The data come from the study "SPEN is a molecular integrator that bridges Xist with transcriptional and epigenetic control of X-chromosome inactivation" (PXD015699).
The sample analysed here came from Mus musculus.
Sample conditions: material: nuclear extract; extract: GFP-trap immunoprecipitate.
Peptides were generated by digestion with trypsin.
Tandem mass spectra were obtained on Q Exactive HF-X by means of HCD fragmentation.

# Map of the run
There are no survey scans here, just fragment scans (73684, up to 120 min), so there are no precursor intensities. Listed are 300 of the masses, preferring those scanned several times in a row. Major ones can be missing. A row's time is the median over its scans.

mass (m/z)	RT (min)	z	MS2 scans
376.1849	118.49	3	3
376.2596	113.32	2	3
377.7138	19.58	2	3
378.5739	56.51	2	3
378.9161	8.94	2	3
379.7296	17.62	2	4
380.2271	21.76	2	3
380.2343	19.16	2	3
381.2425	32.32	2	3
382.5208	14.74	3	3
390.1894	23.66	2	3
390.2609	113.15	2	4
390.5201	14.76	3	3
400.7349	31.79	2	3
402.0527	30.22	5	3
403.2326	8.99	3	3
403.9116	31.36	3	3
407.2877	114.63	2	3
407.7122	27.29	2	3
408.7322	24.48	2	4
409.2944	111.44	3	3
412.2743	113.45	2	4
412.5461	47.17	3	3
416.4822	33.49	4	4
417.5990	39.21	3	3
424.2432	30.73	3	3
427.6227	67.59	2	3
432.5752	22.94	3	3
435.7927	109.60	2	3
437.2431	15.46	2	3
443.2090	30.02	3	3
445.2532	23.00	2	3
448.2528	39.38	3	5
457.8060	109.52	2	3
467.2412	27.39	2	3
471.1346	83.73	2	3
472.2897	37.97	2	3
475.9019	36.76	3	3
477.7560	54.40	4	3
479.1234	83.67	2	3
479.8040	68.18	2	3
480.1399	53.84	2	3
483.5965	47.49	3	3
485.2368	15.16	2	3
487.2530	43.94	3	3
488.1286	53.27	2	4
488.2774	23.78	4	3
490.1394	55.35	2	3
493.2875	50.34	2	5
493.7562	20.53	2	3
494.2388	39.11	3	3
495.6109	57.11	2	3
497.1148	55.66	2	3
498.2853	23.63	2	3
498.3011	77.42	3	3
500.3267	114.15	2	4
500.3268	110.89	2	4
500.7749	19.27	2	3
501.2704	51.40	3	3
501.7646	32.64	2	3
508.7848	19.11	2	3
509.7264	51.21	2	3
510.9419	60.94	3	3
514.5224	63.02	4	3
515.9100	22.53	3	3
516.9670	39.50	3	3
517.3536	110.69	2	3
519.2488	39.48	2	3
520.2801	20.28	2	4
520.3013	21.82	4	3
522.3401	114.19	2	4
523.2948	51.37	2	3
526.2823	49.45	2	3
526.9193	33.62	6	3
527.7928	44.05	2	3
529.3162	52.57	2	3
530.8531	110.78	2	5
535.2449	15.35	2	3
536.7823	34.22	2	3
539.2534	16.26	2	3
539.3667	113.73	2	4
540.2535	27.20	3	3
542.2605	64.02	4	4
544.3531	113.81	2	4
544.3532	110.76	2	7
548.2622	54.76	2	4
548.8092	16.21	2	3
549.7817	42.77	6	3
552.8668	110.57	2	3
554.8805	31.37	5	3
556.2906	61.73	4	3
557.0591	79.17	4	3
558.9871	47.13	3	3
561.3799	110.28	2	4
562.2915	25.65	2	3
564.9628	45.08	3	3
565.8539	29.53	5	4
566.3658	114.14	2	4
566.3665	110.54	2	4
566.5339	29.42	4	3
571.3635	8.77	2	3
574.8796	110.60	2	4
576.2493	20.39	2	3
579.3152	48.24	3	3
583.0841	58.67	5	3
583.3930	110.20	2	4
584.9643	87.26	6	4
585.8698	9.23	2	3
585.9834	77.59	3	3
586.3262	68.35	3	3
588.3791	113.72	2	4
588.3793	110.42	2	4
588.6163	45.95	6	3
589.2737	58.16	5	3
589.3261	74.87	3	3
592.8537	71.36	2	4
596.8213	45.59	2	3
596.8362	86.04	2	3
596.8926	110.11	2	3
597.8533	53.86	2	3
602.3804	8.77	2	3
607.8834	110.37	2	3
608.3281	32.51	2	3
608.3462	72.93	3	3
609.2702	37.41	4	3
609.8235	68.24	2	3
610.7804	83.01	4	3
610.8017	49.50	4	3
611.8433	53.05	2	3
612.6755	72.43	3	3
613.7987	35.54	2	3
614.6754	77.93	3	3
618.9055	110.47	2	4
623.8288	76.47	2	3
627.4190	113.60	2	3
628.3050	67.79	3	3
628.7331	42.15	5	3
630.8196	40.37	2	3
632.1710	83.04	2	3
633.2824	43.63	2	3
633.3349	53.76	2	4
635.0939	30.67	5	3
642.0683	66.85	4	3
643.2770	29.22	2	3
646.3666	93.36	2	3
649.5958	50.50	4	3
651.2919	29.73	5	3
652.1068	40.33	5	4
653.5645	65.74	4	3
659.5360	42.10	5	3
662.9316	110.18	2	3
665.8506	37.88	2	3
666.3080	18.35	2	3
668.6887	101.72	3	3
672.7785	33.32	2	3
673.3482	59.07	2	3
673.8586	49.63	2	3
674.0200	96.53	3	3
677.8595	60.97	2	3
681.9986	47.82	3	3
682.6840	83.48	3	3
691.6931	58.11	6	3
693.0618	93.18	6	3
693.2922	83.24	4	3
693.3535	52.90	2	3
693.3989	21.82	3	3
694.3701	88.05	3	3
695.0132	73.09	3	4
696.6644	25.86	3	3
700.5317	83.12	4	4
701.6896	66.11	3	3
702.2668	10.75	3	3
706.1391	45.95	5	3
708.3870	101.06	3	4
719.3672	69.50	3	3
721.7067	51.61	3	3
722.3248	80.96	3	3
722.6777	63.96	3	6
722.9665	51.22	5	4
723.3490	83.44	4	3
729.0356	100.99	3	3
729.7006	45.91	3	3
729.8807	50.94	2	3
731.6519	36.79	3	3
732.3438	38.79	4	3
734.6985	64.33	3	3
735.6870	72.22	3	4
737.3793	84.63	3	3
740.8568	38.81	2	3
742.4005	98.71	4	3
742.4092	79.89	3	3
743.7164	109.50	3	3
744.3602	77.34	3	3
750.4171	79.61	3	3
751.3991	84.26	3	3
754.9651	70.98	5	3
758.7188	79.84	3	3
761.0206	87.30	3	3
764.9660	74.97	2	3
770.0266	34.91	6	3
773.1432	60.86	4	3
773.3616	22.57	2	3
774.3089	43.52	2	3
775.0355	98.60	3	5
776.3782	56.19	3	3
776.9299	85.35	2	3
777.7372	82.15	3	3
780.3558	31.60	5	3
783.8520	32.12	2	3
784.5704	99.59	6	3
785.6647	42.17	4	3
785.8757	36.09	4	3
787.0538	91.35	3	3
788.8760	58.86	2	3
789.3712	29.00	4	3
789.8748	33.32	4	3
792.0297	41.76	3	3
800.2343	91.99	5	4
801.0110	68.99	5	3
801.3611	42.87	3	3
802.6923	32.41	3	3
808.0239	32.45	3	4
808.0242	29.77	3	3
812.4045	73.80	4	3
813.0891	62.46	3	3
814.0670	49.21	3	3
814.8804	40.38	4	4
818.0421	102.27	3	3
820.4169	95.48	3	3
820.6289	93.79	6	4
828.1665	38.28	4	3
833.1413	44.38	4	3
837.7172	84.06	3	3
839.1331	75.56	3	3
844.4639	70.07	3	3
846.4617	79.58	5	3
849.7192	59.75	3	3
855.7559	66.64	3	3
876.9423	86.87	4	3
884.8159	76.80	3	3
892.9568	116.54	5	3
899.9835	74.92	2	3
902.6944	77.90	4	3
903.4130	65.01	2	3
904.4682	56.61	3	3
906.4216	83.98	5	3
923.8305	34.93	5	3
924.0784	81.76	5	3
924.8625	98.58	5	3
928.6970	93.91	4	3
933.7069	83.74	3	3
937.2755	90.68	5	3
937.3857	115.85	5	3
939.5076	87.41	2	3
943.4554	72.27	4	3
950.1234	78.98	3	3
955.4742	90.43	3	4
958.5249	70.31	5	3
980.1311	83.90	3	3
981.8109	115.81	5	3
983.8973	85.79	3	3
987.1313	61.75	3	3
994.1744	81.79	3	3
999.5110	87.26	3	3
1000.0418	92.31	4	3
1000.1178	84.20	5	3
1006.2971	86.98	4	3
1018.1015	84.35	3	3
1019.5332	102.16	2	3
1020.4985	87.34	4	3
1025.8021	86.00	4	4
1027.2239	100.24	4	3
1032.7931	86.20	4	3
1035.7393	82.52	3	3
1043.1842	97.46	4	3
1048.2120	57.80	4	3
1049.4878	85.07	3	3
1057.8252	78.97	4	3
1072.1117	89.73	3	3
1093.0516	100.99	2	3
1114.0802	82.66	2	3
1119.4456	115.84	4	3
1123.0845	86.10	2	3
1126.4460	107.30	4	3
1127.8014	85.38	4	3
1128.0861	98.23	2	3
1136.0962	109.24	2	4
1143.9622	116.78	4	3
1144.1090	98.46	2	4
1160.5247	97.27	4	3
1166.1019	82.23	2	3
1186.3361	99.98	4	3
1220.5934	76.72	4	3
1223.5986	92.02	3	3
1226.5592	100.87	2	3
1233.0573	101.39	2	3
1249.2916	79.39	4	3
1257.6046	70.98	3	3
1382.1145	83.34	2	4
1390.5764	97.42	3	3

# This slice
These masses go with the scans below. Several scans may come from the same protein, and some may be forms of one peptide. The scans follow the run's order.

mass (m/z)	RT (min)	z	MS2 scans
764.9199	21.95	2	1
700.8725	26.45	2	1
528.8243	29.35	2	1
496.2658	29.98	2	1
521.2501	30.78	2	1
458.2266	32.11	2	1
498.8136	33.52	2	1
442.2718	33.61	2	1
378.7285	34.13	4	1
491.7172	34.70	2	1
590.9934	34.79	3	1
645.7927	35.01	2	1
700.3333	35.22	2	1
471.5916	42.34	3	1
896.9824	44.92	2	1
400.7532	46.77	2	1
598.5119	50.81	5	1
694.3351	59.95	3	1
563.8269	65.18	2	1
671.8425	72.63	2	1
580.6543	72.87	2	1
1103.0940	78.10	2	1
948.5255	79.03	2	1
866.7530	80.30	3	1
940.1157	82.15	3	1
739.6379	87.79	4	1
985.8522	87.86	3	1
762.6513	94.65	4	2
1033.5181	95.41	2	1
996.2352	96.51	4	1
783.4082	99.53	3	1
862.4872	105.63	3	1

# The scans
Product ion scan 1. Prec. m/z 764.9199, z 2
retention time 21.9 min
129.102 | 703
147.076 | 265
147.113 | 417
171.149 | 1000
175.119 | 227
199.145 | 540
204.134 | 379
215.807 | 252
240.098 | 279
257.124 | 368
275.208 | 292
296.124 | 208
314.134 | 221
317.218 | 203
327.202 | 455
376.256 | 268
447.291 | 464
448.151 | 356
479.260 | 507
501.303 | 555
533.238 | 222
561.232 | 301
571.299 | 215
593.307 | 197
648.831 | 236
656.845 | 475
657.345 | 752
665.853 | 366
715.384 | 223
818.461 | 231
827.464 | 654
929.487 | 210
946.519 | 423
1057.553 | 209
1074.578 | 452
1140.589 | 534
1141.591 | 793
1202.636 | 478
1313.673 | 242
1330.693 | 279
Peptide: VVQQQQEEIATKK
Estimated confidence: 99%
Peak identities:
147.113,y1
275.208,y2
376.256,y3
447.291,y4
818.461,y7
946.519,y8
1074.578,y9
1202.636,y10
1330.693,y11
665.853,y11^2
715.384,y12^2
199.145,b2
327.202,b3
129.102,y1-18
929.487,y8-17
1057.553,y9-17
593.307,y10-17^2
1313.673,y11-17
656.845,y11-18^2
171.149,a2
257.124,QQ internal
657.345,y11-18^2 M+1

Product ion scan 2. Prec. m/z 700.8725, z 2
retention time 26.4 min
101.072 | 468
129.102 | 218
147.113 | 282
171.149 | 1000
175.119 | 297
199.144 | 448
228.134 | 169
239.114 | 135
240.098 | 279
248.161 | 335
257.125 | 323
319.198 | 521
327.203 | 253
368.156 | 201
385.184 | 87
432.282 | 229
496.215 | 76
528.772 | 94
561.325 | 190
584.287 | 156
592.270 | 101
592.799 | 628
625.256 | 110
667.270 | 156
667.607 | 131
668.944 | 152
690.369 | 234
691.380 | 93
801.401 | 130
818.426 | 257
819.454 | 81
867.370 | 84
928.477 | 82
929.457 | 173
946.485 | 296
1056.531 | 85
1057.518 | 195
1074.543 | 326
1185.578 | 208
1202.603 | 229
Compared with scan 1, the neutral mass is about 128.09 Da lighter. Shared peaks include that scan's b2, b3 and y1. Shifted by that mass: scan 1's y3 to 248.161 (y2 here), y4 to 319.198 (y3 here), y7 to 690.369 (y6 here), y8 to 818.426 (y7 here), y9 to 946.485 (y8 here).
Peptide: VVQQQQEEIATK
Estimated confidence: 99%
Peak identities:
147.113,y1
248.161,y2
319.198,y3
432.282,y4
561.325,y5
690.369,y6
818.426,y7
946.485,y8
1074.543,y9
1202.603,y10
199.144,b2
327.203,b3
129.102,y1-18
801.401,y7-17
928.477,y8-18
929.457,y8-17
1056.531,y9-18
1057.518,y9-17
528.772,y9-18^2
1185.578,y10-17
592.799,y10-18^2
171.149,a2
228.134,VQ internal
257.125,QQ internal
385.184,QQQ internal
101.072,immonium Q

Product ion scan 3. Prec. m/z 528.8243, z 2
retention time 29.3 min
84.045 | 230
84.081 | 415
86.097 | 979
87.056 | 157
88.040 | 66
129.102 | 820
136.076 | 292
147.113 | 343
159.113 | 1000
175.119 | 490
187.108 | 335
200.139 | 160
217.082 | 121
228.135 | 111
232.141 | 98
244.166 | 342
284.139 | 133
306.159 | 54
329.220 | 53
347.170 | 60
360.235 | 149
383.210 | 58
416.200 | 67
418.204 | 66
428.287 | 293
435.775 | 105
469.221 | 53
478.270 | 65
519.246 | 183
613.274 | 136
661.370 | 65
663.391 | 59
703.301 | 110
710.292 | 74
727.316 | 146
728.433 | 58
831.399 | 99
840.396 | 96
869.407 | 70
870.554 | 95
Peptide: SVNSKIPALK
Estimated confidence: 90%
Peak identities:
147.113,y1
428.287,y4
435.775,y8^2
187.108,b2
129.102,y1-18
159.113,a2
329.220,SKI internal
84.081,immonium K-17
86.097,immonium L/I
87.056,immonium N

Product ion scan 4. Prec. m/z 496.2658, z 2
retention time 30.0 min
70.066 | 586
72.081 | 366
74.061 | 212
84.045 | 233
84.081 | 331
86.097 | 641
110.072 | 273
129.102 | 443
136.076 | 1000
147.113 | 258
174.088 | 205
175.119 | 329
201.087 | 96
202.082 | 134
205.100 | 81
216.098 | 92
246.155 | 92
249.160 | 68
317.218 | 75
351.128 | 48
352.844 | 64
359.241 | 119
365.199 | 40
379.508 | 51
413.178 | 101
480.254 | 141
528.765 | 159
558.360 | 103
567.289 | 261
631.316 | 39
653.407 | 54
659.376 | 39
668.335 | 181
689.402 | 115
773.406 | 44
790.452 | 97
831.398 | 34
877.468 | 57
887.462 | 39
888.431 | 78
Peptide: NSTMIQAVK
Estimated confidence: 99%
Peak identities:
147.113,y1
317.218,y3
558.360,y5
689.402,y6
790.452,y7
202.082,b2
129.102,y1-18
174.088,a2
72.081,immonium V
74.061,immonium T
84.045,immonium Q-17
84.081,immonium K-17
86.097,immonium L/I
Further peaks fit a co-eluting peptide: GCYTSGTFR, charge 2, m/z 496.22; its peaks: y1 175.119, y4 480.254, y5 567.289, y6 668.335, y7 831.398

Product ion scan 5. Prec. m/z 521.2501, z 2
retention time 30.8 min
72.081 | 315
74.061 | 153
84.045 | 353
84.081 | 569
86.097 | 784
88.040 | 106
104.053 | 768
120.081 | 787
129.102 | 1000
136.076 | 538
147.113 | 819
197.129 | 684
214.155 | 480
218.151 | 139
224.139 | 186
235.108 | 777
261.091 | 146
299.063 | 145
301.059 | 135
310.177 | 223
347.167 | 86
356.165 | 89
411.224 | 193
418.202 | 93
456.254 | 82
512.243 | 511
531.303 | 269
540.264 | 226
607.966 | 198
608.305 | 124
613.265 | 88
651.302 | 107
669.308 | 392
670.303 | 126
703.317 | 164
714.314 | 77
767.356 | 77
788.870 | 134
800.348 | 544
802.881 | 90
Peptide: QIMEETYK
Estimated confidence: 99%
Peak identities:
147.113,y1
310.177,y2
411.224,y3
540.264,y4
669.308,y5
800.348,y6
129.102,y1-18
651.302,y5-18
224.139,b2-18
356.165,b3-17
613.265,b5-18
714.314,b6-18
214.155,a2
512.243,precursor-18^2
261.091,ME internal
74.061,immonium T
84.045,immonium E-18
84.081,immonium K-17
86.097,immonium L/I
104.053,immonium M
136.076,immonium Y

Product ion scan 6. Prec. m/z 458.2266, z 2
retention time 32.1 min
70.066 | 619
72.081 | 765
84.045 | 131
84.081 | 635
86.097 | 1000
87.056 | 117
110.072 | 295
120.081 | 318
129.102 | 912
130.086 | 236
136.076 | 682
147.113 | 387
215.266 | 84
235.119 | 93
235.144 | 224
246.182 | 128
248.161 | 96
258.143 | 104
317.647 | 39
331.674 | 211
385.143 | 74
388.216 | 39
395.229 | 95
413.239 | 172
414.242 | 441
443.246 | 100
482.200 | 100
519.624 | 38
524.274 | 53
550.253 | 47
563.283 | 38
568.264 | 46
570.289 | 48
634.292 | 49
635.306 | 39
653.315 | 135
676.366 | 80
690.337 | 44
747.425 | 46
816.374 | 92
Peptide: VYEEFTK
Estimated confidence: 99%
Peak identities:
147.113,y1
248.161,y2
395.229,y3
524.274,y4
653.315,y5
816.374,y6
129.102,y1-18
130.086,y1-17
635.306,y5-18
235.144,a2
72.081,immonium V
84.045,immonium E-18
84.081,immonium K-17
120.081,immonium F
136.076,immonium Y

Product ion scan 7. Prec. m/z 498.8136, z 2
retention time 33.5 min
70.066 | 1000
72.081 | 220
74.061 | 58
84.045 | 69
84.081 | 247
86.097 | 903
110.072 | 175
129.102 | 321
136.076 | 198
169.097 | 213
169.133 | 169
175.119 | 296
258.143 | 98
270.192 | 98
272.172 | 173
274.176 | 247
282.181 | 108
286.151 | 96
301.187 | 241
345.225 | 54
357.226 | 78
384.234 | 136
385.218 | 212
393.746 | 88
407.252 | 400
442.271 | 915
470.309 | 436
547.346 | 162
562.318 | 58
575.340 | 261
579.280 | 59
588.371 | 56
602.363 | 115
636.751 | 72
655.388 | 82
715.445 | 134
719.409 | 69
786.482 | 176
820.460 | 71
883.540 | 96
Peptide: IPALKEGLR
Estimated confidence: 99%
Peak identities:
175.119,y1
345.225,y3
602.363,y5
715.445,y6
786.482,y7
393.746,y7^2
883.540,y8
442.271,y8^2
282.181,b3
169.097,PA internal
258.143,KE internal
70.066,immonium P
84.045,immonium E-18
84.081,immonium K-17
86.097,immonium L/I
Further peaks fit a co-eluting peptide: LRHPAPTMLSIQK, charge 3, m/z 497.95; its peaks: b2 270.192, b3 407.252, b5 575.340, y5 588.371, y6 719.409, y7 820.460

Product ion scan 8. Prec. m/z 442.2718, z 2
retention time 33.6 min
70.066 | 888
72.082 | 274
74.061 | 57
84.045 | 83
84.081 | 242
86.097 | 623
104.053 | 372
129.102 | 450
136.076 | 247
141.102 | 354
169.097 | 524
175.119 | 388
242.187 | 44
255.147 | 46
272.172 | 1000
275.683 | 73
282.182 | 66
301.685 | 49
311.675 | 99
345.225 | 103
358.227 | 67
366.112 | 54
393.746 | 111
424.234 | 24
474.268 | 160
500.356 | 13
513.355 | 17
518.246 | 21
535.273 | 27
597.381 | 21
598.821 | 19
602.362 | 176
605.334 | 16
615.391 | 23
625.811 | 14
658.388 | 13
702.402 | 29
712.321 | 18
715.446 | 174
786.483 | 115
Against scan 7, this peptide measures about 113.08 Da lighter. Recurring here: that scan's y1, y3, y5, y6, y7 and y7^2. Shifted by that mass: scan 7's b3 to 169.097 (b2 here).
Peptide: PALKEGLR
Estimated confidence: 99%
Peak identities:
175.119,y1
345.225,y3
474.268,y4
602.362,y5
301.685,y5^2
715.446,y6
358.227,y6^2
786.483,y7
393.746,y7^2
169.097,b2
282.182,b3
141.102,a2
242.187,LK internal
70.066,immonium P
84.045,immonium E-18
84.081,immonium K-17
86.097,immonium L/I

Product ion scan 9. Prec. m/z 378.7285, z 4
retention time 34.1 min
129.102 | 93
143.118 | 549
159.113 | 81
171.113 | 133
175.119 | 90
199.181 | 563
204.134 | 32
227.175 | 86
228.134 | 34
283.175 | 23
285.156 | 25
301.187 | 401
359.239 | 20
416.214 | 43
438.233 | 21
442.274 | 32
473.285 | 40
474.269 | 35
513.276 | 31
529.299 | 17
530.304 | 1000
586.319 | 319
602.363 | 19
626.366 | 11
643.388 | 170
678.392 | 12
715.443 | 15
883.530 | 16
Compared with scan 7, this peptide measures about 515.27 Da heavier. The peaks in common include that scan's y1, y5, y6, y8 and y8^2.
Peptide: SVNSKIPALKEGLR
Estimated confidence: 90%
Peak identities:
175.119,y1
474.269,y4
602.363,y5
715.443,y6
883.530,y8
442.274,y8^2
159.113,a2
Further peaks fit a co-eluting peptide: GLGLDPGK, charge 2, m/z 378.72; its peaks: b2 171.113, y2 204.134, b3 228.134, y3 301.187, y4 416.214, y5 529.299, y6 586.319

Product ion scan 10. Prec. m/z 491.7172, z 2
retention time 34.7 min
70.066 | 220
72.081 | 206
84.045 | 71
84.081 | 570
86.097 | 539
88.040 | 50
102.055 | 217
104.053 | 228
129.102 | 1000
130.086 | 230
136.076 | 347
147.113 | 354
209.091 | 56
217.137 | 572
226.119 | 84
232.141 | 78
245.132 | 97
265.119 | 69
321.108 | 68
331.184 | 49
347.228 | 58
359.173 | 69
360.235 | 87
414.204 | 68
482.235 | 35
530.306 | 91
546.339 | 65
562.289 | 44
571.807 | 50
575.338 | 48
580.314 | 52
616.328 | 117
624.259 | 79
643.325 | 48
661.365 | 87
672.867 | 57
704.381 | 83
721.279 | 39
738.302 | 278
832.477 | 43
Peptide: no reliable match

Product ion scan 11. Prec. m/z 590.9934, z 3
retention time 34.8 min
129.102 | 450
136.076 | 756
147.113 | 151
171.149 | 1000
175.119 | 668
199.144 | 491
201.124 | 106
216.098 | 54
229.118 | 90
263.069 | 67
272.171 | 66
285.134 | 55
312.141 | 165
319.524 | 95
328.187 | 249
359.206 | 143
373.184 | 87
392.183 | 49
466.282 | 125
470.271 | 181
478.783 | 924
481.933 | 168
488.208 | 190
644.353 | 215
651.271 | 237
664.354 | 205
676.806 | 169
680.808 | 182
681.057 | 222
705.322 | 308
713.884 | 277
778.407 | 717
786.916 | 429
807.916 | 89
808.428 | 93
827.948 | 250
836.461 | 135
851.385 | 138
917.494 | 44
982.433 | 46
Peptide: VVEVSSVDRRPMLQR
Estimated confidence: 90%
Peak identities:
175.119,y1
644.353,y5
478.783,y7^2
481.933,y12^3
786.916,y13^2
199.144,b2
328.187,b3
470.271,y7-17^2
664.354,y11-17^2
713.884,y12-17^2
778.407,y13-17^2
171.149,a2
201.124,VE-28 internal
229.118,VE internal

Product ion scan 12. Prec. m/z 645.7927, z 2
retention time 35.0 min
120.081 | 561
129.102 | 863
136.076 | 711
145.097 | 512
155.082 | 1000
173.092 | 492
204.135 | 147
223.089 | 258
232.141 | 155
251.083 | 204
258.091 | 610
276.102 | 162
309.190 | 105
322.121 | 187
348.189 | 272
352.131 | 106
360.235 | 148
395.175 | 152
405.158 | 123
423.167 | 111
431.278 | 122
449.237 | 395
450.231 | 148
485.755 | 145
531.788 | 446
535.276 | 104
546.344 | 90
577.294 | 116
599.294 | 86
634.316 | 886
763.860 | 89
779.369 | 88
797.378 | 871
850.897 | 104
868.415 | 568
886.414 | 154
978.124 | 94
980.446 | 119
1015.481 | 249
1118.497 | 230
Peptide: ATCFAYGQTGSGK
Estimated confidence: 99%
Peak identities:
204.135,y2
348.189,y4
449.237,y5
577.294,y6
634.316,y7
797.378,y8
868.415,y9
1015.481,y10
1118.497,y11
173.092,b2
276.102,b3
423.167,b4
129.102,y1-18
779.369,y8-18
155.082,b2-18
258.091,b3-18
405.158,b4-18
145.097,a2
395.175,a4
223.089,CF-28 internal
251.083,CF internal
322.121,CFA internal
352.131,TCF internal
120.081,immonium F
136.076,immonium Y

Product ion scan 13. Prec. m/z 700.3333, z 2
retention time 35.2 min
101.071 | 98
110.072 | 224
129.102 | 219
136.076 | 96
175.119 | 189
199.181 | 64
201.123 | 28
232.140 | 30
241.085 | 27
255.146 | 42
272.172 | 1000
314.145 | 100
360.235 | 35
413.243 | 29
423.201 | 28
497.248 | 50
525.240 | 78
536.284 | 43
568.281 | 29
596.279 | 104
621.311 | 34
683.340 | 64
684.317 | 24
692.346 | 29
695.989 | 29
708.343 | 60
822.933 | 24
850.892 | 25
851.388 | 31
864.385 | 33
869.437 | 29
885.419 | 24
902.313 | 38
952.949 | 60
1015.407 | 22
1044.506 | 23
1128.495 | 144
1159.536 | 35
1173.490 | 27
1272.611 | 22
Peptide: IIGDHFSDQDPR
Estimated confidence: 99%
Peak identities:
175.119,y1
272.172,y2
864.385,y7
1173.490,y10
536.284,b5
885.419,b8
1128.495,b10
255.146,y2-17
497.248,y4-18
199.181,a2
423.201,IGDH internal
101.071,immonium Q
110.072,immonium H

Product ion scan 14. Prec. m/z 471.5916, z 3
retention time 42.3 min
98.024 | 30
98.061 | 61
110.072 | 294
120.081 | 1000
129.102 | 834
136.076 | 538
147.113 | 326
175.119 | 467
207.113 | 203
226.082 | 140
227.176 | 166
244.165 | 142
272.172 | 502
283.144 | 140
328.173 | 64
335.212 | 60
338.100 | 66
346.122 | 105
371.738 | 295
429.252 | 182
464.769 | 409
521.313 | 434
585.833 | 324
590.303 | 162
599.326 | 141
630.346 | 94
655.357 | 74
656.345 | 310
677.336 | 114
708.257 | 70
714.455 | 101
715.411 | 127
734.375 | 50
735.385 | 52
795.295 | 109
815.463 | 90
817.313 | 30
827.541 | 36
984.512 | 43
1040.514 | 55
Peptide: NQELADAVLAGRR
Estimated confidence: 99%
Peak identities:
175.119,y1
371.738,y7^2
429.252,y8^2
464.769,y9^2
521.313,y10^2
585.833,y11^2
226.082,b2-17

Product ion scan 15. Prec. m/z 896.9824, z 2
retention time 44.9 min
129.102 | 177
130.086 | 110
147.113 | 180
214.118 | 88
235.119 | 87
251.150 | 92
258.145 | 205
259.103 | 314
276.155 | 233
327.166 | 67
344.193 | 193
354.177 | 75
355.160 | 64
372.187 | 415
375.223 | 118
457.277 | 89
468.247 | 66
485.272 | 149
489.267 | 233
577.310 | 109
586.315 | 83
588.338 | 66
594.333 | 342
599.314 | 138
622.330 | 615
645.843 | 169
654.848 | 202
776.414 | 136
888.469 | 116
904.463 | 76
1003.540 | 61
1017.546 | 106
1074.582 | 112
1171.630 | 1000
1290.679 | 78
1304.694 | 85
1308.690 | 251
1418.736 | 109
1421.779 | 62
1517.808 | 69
Peptide: SNGLIHPANISTVNVEK
Estimated confidence: 99%
Peak identities:
147.113,y1
276.155,y2
375.223,y3
489.267,y4
588.338,y5
776.414,y7
1003.540,y9
1074.582,y10
1171.630,y11
586.315,y11^2
1308.690,y12
654.848,y12^2
1421.779,y13
259.103,b3
372.187,b4
485.272,b5
622.330,b6
904.463,b9
1017.546,b10
1304.694,b13
1418.736,b14
1517.808,b15
129.102,y1-18
130.086,y1-17
258.145,y2-18
577.310,y11-18^2
1290.679,y12-18
645.843,y12-18^2
354.177,b4-18
355.160,b4-17
468.247,b5-17
344.193,a4
457.277,a5
594.333,a6
888.469,precursor-17^2
214.118,VN internal
235.119,HP internal
251.150,IH internal

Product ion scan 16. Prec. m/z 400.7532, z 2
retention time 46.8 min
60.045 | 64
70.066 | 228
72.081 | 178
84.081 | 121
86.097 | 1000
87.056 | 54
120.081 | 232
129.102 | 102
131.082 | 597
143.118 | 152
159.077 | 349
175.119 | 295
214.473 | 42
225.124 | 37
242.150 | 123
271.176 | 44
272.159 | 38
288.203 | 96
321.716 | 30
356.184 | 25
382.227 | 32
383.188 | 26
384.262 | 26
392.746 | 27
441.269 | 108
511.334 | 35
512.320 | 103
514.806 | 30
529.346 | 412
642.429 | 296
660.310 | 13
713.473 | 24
Peptide: SALQLLR
Estimated confidence: 98%
Peak identities:
175.119,y1
288.203,y2
529.346,y4
642.429,y5
321.716,y5^2
713.473,y6
159.077,b2
272.159,b3
271.176,y2-17
384.262,y3-17
511.334,y4-18
512.320,y4-17
383.188,b4-17
60.045,a1
131.082,a2
242.150,LQ internal
86.097,immonium L/I

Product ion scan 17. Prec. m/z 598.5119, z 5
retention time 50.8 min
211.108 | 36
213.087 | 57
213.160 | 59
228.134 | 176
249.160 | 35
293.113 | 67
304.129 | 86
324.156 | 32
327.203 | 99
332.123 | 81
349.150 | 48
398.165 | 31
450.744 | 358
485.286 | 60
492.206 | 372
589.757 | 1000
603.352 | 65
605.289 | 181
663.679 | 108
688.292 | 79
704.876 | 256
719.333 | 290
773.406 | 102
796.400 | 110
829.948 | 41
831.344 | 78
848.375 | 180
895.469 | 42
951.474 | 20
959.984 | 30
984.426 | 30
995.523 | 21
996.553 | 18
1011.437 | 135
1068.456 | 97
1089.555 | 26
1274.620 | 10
Peptide: VQVLYPDGQAQMIHPKPADFRNPGPGR
Estimated confidence: 90%
Peak identities:
450.744,y8^2
704.876,y13^2
773.406,y14^2
829.948,y15^2
895.469,y16^2
663.679,y18^3
228.134,b2
327.203,b3
603.352,b5
211.108,b2-17
398.165,PDGQ internal

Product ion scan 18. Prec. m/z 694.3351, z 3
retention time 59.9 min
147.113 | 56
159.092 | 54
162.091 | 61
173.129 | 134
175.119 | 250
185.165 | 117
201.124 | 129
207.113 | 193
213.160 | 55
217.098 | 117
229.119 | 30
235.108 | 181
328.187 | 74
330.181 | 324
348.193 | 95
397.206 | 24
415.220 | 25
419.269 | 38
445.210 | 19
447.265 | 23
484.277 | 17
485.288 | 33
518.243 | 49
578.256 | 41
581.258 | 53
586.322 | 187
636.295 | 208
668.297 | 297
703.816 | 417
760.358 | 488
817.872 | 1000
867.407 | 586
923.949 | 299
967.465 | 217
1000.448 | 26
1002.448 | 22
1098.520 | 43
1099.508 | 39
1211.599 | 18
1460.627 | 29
Peptide: FSLVDLAGNERGADTSSADR
Estimated confidence: 99%
Peak identities:
175.119,y1
636.295,y6
518.243,y10^2
668.297,y13^2
703.816,y14^2
760.358,y15^2
817.872,y16^2
867.407,y17^2
923.949,y18^2
967.465,y19^2
235.108,b2
348.193,b3
447.265,b4
217.098,b2-18
330.181,b3-18
207.113,a2
419.269,a4
173.129,SL-28 internal
185.165,LV-28 internal
201.124,SL internal
213.160,LV internal
229.119,DL internal
328.187,LVD internal
415.220,SLVD internal

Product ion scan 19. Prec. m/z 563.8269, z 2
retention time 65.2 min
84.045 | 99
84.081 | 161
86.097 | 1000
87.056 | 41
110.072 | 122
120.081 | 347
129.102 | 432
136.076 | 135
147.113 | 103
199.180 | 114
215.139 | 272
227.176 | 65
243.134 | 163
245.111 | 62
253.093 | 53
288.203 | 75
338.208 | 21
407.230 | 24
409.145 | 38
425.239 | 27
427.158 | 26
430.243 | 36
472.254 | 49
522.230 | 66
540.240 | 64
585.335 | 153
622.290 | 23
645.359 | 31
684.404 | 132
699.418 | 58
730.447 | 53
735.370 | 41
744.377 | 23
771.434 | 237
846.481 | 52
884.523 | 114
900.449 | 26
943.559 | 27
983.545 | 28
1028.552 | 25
Peptide: ELLSVLRAPE
Estimated confidence: 99%
Peak identities:
245.111,y2
472.254,y4
585.335,y5
684.404,y6
771.434,y7
884.523,y8
243.134,b2
338.208,b3-18
425.239,b4-18
215.139,a2
199.180,LL-28 internal
227.176,LL internal
84.045,immonium E-18
86.097,immonium L/I

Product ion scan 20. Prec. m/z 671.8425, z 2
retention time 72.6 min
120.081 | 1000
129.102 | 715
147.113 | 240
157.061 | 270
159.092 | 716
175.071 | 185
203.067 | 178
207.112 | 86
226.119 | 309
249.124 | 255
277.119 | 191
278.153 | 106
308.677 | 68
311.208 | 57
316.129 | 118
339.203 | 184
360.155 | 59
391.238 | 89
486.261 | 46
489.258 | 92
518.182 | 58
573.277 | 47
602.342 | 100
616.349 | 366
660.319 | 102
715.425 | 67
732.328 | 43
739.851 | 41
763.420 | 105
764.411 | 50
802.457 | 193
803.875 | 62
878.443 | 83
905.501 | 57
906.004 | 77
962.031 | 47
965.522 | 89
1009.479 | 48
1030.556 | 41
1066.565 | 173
Peptide: FETYSLLWQR
Estimated confidence: 99%
Peak identities:
489.258,y3
602.342,y4
715.425,y5
802.457,y6
965.522,y7
1066.565,y8
277.119,b2
360.155,b3-18
249.124,a2
120.081,immonium F
159.092,immonium W
Further peaks fit a co-eluting peptide: SDWEVKEEMDFPQLMK, charge 3, m/z 671.31; its peaks: y1 147.113, b2 203.067, y2 278.153, y3 391.238, y5 616.349, y6 763.420, y7 878.443, y8 1009.479

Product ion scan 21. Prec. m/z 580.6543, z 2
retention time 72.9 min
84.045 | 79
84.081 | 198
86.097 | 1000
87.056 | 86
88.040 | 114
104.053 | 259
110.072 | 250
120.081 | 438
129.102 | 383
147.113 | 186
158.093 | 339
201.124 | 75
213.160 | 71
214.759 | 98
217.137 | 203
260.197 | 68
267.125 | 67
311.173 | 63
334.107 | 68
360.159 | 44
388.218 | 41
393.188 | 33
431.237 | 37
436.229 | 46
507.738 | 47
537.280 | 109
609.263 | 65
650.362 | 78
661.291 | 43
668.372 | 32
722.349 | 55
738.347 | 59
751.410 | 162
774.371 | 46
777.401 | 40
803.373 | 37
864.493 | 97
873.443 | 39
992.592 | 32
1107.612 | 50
Peptide: no confident match

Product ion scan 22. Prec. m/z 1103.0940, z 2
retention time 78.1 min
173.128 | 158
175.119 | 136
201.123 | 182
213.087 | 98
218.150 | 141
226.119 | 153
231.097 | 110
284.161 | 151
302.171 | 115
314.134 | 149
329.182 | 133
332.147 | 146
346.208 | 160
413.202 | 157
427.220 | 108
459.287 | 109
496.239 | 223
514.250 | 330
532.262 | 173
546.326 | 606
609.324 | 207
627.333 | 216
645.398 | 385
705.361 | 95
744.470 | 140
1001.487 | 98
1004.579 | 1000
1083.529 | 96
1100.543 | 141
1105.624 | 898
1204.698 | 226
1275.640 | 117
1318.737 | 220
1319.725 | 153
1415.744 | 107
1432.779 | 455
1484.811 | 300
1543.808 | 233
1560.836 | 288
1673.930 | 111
Peptide: SLTETLQNNVTPYVVSLQAK
Estimated confidence: 99%
Peak identities:
218.150,y2
346.208,y3
459.287,y4
546.326,y5
645.398,y6
744.470,y7
1004.579,y9
1105.624,y10
1204.698,y11
1318.737,y12
1432.779,y13
1560.836,y14
1673.930,y15
201.123,b2
302.171,b3
532.262,b5
1001.487,b9
329.182,y3-17
1415.744,y13-17
1543.808,y14-17
284.161,b3-18
413.202,b4-18
514.250,b5-18
627.333,b6-18
1083.529,b10-17
173.128,a2
213.087,TE-18 internal
231.097,TE internal
314.134,TET-18 internal
332.147,TET internal

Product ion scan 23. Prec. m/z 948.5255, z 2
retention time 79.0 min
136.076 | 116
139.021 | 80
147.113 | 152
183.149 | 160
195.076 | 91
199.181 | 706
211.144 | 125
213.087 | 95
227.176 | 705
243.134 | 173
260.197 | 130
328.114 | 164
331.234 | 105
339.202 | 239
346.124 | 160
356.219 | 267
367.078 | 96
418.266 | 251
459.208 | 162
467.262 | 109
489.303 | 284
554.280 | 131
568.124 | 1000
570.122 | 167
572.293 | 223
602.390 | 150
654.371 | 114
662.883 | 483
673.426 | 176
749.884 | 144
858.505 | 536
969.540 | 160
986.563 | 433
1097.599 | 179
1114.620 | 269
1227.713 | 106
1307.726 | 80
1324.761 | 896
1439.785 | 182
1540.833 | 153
Peptide: ILETDPLQQGQALASALK
Estimated confidence: 99%
Peak identities:
147.113,y1
260.197,y2
331.234,y3
418.266,y4
489.303,y5
602.390,y6
673.426,y7
858.505,y9
986.563,y10
1114.620,y11
1227.713,y12
1324.761,y13
662.883,y13^2
1439.785,y14
1540.833,y15
227.176,b2
356.219,b3
572.293,b5
969.540,y10-17
1097.599,y11-17
1307.726,y13-17
654.371,y13-17^2
554.280,b5-18
199.181,a2
183.149,PL-28 internal
211.144,PL internal
213.087,DP internal
243.134,LE internal
328.114,ETD-18 internal
339.202,PLQ internal
346.124,ETD internal
459.208,LETD internal
467.262,PLQQ internal

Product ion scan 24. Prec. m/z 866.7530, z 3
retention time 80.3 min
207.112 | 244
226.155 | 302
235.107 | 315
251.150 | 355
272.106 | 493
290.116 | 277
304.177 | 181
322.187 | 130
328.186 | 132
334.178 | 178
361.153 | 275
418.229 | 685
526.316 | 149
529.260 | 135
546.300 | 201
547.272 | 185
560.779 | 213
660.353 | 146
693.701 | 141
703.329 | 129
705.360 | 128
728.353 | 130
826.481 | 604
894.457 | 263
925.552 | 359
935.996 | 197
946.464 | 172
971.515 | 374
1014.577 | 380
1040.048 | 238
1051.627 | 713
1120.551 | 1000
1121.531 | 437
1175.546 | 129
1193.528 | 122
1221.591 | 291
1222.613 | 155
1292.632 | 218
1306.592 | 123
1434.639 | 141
Peptide: GTMAPSFSSAAGQLATPESFIEPSSK
Estimated confidence: 90%
Peak identities:
418.229,y4
547.272,y5
660.353,y6
894.457,y8
1120.551,y10
560.779,y10^2
1221.591,y11
1292.632,y12
290.116,b3
361.153,b4
1193.528,b13
529.260,y5-18
272.106,b3-18
703.329,PESFIE internal
Further peaks fit a co-eluting peptide: SFVWHALDYADELPKPEQLAIR, charge 3, m/z 866.78; its peaks: b2 235.107, b3 334.178, b6 728.353, y7 826.481, y9 1051.627, b12 1434.639

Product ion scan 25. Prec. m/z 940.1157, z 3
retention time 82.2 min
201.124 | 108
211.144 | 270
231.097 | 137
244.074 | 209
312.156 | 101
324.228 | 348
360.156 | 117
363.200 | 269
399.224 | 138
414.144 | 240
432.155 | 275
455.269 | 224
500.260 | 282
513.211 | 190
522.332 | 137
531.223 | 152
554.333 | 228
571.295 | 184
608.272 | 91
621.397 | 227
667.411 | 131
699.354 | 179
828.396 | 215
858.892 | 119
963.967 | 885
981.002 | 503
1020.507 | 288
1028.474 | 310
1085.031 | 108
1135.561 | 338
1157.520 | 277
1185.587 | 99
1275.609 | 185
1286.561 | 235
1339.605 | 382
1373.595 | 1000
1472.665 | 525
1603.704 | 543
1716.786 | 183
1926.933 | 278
Peptide: ASCSTVTELPLLMVSEEAEEQAHSTR
Estimated confidence: 99%
Peak identities:
363.200,y3
500.260,y4
571.295,y5
699.354,y6
828.396,y7
1028.474,y9
1157.520,y10
1286.561,y11
1373.595,y12
1472.665,y13
1603.704,y14
1716.786,y15
858.892,y15^2
1926.933,y17
963.967,y17^2
1020.507,y18^2
1085.031,y19^2
1135.561,y20^2
244.074,b3-18
432.155,b5-18
531.223,b6-18
201.124,TV internal
211.144,LP internal
231.097,TE internal
324.228,LPL internal
455.269,PLLM internal

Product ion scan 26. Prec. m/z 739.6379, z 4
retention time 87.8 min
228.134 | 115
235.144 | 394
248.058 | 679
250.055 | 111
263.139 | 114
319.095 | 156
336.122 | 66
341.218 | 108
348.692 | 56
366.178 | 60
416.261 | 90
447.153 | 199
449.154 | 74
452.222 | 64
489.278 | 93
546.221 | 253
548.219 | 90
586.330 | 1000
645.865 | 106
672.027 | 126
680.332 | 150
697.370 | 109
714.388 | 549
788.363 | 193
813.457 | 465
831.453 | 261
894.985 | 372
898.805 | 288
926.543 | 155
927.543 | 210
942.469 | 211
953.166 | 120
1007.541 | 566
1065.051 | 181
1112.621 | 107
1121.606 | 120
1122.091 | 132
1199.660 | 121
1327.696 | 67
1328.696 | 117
Peptide: VYSVQHLDPQGAQELLEFTIRDLQR
Estimated confidence: 90%
Peak identities:
416.261,y3
645.865,y10^2
894.985,y15^2
1007.541,y17^2
672.027,y17^3
1065.051,y18^2
1121.606,y19^2
263.139,b2
942.469,b8
235.144,a2
366.178,HLD internal
452.222,SVQH internal

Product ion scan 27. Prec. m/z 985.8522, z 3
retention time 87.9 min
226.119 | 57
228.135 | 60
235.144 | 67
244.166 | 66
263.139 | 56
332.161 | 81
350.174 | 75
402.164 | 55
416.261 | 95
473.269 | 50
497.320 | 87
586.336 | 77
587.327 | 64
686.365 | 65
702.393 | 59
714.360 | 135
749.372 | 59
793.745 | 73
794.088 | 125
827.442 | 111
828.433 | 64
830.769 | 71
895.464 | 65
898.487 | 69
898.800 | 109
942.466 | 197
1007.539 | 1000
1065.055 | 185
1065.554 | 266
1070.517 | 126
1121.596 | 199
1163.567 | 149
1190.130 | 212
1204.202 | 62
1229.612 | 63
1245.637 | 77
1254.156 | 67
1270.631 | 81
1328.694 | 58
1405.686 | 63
Same neutral mass as scan 26, in a different charge state and at about the same time. The peaks in common include that scan's b2, b8, y3, y17^2, y18^2 and y19^2.
Peptide: VYSVQHLDPQGAQELLEFTIRDLQR
Estimated confidence: 90%
Peak identities:
416.261,y3
702.393,y11^2
1007.539,y17^2
1065.055,y18^2
1121.596,y19^2
1190.130,y20^2
1254.156,y21^2
263.139,b2
350.174,b3
714.360,b6
827.442,b7
942.466,b8
1270.631,b22^2
1245.637,y21-17^2
332.161,b3-18
1405.686,b13-18
235.144,a2
686.365,a6
226.119,PQ internal
228.135,VQ internal
1065.554,y18^2 M+1

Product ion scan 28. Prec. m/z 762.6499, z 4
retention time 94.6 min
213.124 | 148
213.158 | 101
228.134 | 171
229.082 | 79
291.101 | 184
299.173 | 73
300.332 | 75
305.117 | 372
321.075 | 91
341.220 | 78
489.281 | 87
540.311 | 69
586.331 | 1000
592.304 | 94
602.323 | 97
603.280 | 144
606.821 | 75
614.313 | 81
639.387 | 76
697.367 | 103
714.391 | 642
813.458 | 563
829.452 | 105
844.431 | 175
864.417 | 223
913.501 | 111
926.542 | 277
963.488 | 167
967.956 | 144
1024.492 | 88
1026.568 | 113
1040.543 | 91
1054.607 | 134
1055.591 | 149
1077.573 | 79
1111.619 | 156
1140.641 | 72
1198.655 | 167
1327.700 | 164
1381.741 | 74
Peptide: VLEDSRQQVQVVGLQEYLVTCADDVIK
Estimated confidence: 60%
Peak identities:
864.417,y8
963.488,y9
213.158,b2
592.304,b10^2
1381.741,b12

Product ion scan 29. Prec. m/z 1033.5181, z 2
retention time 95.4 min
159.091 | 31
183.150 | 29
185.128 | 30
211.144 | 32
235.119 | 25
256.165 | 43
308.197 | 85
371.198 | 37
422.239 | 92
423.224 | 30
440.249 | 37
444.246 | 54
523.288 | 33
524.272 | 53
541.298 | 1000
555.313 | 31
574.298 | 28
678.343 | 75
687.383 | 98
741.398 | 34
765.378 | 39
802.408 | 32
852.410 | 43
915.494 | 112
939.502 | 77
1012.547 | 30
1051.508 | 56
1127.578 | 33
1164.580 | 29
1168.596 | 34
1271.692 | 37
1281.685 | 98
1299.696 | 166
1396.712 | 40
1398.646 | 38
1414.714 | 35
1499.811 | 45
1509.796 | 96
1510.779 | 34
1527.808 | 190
Peptide: IAAVEALCMLAQSSPSFAEK
Estimated confidence: 90%
Peak identities:
678.343,y6
765.378,y7
852.410,y8
1051.508,y10
1164.580,y11
1398.646,y13
185.128,b2
256.165,b3
555.313,b6

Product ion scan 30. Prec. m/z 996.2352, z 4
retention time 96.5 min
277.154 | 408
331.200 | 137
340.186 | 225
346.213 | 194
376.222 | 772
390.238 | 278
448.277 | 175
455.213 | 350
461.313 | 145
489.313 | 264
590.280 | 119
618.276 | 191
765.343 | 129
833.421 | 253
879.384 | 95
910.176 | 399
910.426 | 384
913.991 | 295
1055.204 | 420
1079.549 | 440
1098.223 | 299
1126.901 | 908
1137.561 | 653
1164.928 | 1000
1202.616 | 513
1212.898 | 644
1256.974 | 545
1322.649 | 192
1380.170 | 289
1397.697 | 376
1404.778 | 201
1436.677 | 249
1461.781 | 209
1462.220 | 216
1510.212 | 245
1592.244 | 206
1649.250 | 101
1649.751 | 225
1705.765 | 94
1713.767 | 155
Peptide: VFVPIEDYFNNEELDSEDSKLRFETYSLLWQR
Estimated confidence: 90%
Peak identities:
913.991,y14^2
1079.549,y17^2
1322.649,y21^2
1436.677,y23^2
1510.212,y24^2
1649.250,y26^2
1713.767,y27^2
1212.898,y29^3
346.213,b3
1649.751,y26^2 M+1

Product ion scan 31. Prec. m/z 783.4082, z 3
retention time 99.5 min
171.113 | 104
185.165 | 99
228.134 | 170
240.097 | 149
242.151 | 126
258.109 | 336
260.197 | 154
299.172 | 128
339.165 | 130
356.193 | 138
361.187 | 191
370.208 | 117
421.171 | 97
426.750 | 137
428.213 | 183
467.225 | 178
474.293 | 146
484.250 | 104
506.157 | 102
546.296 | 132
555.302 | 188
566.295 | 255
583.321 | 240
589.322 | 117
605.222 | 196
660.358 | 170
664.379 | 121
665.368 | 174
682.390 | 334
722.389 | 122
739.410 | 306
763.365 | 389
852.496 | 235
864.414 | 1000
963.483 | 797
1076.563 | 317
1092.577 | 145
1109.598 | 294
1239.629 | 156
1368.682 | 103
Peptide: QQVQVVGLQEYLVTCADDVIK
Estimated confidence: 99%
Peak identities:
260.197,y2
474.293,y4
589.322,y5
660.358,y6
763.365,y7
864.414,y8
963.483,y9
1076.563,y10
1239.629,y11
1368.682,y12
356.193,b3
484.250,b4
583.321,b5
682.390,b6
739.410,b7
852.496,b8
1109.598,b10
240.097,b2-17
339.165,b3-17
467.225,b4-17
566.295,b5-17
664.379,b6-18
665.368,b6-17
722.389,b7-17
1092.577,b10-17
171.113,GL internal
228.134,QV internal
242.151,LQ internal
258.109,QE internal
299.172,GLQ internal
421.171,QEY internal
428.213,GLQE internal

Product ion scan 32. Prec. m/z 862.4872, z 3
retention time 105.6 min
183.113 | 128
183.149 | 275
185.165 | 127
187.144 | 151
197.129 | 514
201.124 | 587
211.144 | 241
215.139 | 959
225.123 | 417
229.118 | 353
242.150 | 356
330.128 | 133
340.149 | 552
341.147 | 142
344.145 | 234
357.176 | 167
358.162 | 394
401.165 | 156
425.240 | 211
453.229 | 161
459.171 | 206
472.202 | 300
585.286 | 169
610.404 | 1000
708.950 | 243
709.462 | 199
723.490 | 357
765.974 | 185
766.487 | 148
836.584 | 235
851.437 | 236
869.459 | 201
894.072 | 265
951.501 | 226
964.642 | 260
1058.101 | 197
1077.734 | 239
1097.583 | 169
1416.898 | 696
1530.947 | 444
Peptide: EIDIDDVAAINPELLQLLPLRPK
Estimated confidence: 90%
Peak identities:
610.404,y5
723.490,y6
836.584,y7
964.642,y8
1077.734,y9
1416.898,y12
708.950,y12^2
1530.947,y13
765.974,y13^2
1058.101,y19^2
358.162,b3
225.123,b2-18
340.149,b3-18
453.229,b4-18
215.139,a2
183.149,LP-28 internal
201.124,ID-28 internal
211.144,LP internal
229.118,ID internal
242.150,LQ internal
330.128,DDV internal
341.147,NPE internal
344.145,DID internal
357.176,DVAA internal
401.165,DDVA internal
459.171,DIDD internal

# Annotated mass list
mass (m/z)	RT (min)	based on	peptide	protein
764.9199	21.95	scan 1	VVQQQQEEIATKK	Ints4
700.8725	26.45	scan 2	VVQQQQEEIATK	Ints4
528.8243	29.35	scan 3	SVNSKIPALK	Kif2c
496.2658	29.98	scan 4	NSTMIQAVK	Dcp1a
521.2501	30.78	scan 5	QIMEETYK	Ints4
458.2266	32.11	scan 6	VYEEFTK	Ints4
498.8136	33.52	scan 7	IPALKEGLR	Kif2c
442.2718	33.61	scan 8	PALKEGLR	Kif2c
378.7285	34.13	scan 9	SVNSKIPALKEGLR	Kif2c
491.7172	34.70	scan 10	not assigned	-
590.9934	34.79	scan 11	VVEVSSVDRRPMLQR	Gnl3l
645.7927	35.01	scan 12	ATCFAYGQTGSGK	Kif2c (or a close relative)
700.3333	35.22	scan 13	IIGDHFSDQDPR	Ints4
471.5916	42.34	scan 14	NQELADAVLAGRR	Pmf1
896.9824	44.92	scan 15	SNGLIHPANISTVNVEK	Kif2c
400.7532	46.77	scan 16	SALQLLR	Orc3 (or a close relative)
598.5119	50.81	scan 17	VQVLYPDGQAQMIHPKPADFRNPGPGR	Ints4
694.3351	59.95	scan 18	FSLVDLAGNERGADTSSADR	Kif2c
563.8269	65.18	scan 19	ELLSVLRAPE	Pmf1
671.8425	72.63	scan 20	FETYSLLWQR	Orc3
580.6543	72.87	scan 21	not assigned	-
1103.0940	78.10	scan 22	SLTETLQNNVTPYVVSLQAK	Orc3
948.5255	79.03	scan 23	ILETDPLQQGQALASALK	Gnl3l
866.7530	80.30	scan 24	GTMAPSFSSAAGQLATPESFIEPSSK	Dcp1a
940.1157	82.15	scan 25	ASCSTVTELPLLMVSEEAEEQAHSTR	Kif2c
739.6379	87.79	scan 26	VYSVQHLDPQGAQELLEFTIRDLQR	Ints4
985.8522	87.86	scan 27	VYSVQHLDPQGAQELLEFTIRDLQR	Ints4
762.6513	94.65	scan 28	VLEDSRQQVQVVGLQEYLVTCADDVIK (uncertain)	Kif2c, if the peptide is right
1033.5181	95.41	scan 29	IAAVEALCMLAQSSPSFAEK	Ints4
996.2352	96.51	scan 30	VFVPIEDYFNNEELDSEDSKLRFETYSLLWQR	Orc3
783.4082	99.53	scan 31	QQVQVVGLQEYLVTCADDVIK	Kif2c
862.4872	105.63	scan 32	EIDIDDVAAINPELLQLLPLRPK	Kif2c

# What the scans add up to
- Scans 1, 2, 5, 6, 13, 17, 26, 27 and 29: 8 peptides of Integrator complex subunit 4 (Ints4, Q8CIM8). These scans cover residues 9-28, 200-211, 393-412, 622-646, 700-707 and 864-890 of its 964 residues.
- Scans 3, 7, 8, 9, 12, 15, 18, 25, 31 and 32: 10 peptides of Kinesin-like protein KIF2C (Kif2c, Q922S8). These scans cover residues 19-35, 52-74, 92-105, 148-173, 338-350, 423-443 and 484-503 of its 721 residues. 1 of the peptides could also come from a close relative. Scan 28 may belong here too.
- Scans 4 and 24: 2 peptides of mRNA-decapping enzyme 1A (Dcp1a, Q91YD3). These scans cover residues 357-365 and 434-459 of its 602 residues.
- Scans 11 and 23: 2 peptides of Guanine nucleotide-binding protein-like 3-like protein (Gnl3l, Q6PGG6). These scans cover residues 509-541 of its 577 residues.
- Scans 14 and 19: 2 peptides of Polyamine-modulated factor 1 (Pmf1, Q9CPV5). These scans cover residues 156-168 and 193-202 of its 202 residues.
- Scans 16, 20, 22 and 30: 4 peptides of Origin recognition complex subunit 3 (Orc3, Q9JK30). These scans cover residues 29-60, 127-146 and 461-467 of its 715 residues. 1 of the peptides could also come from a close relative.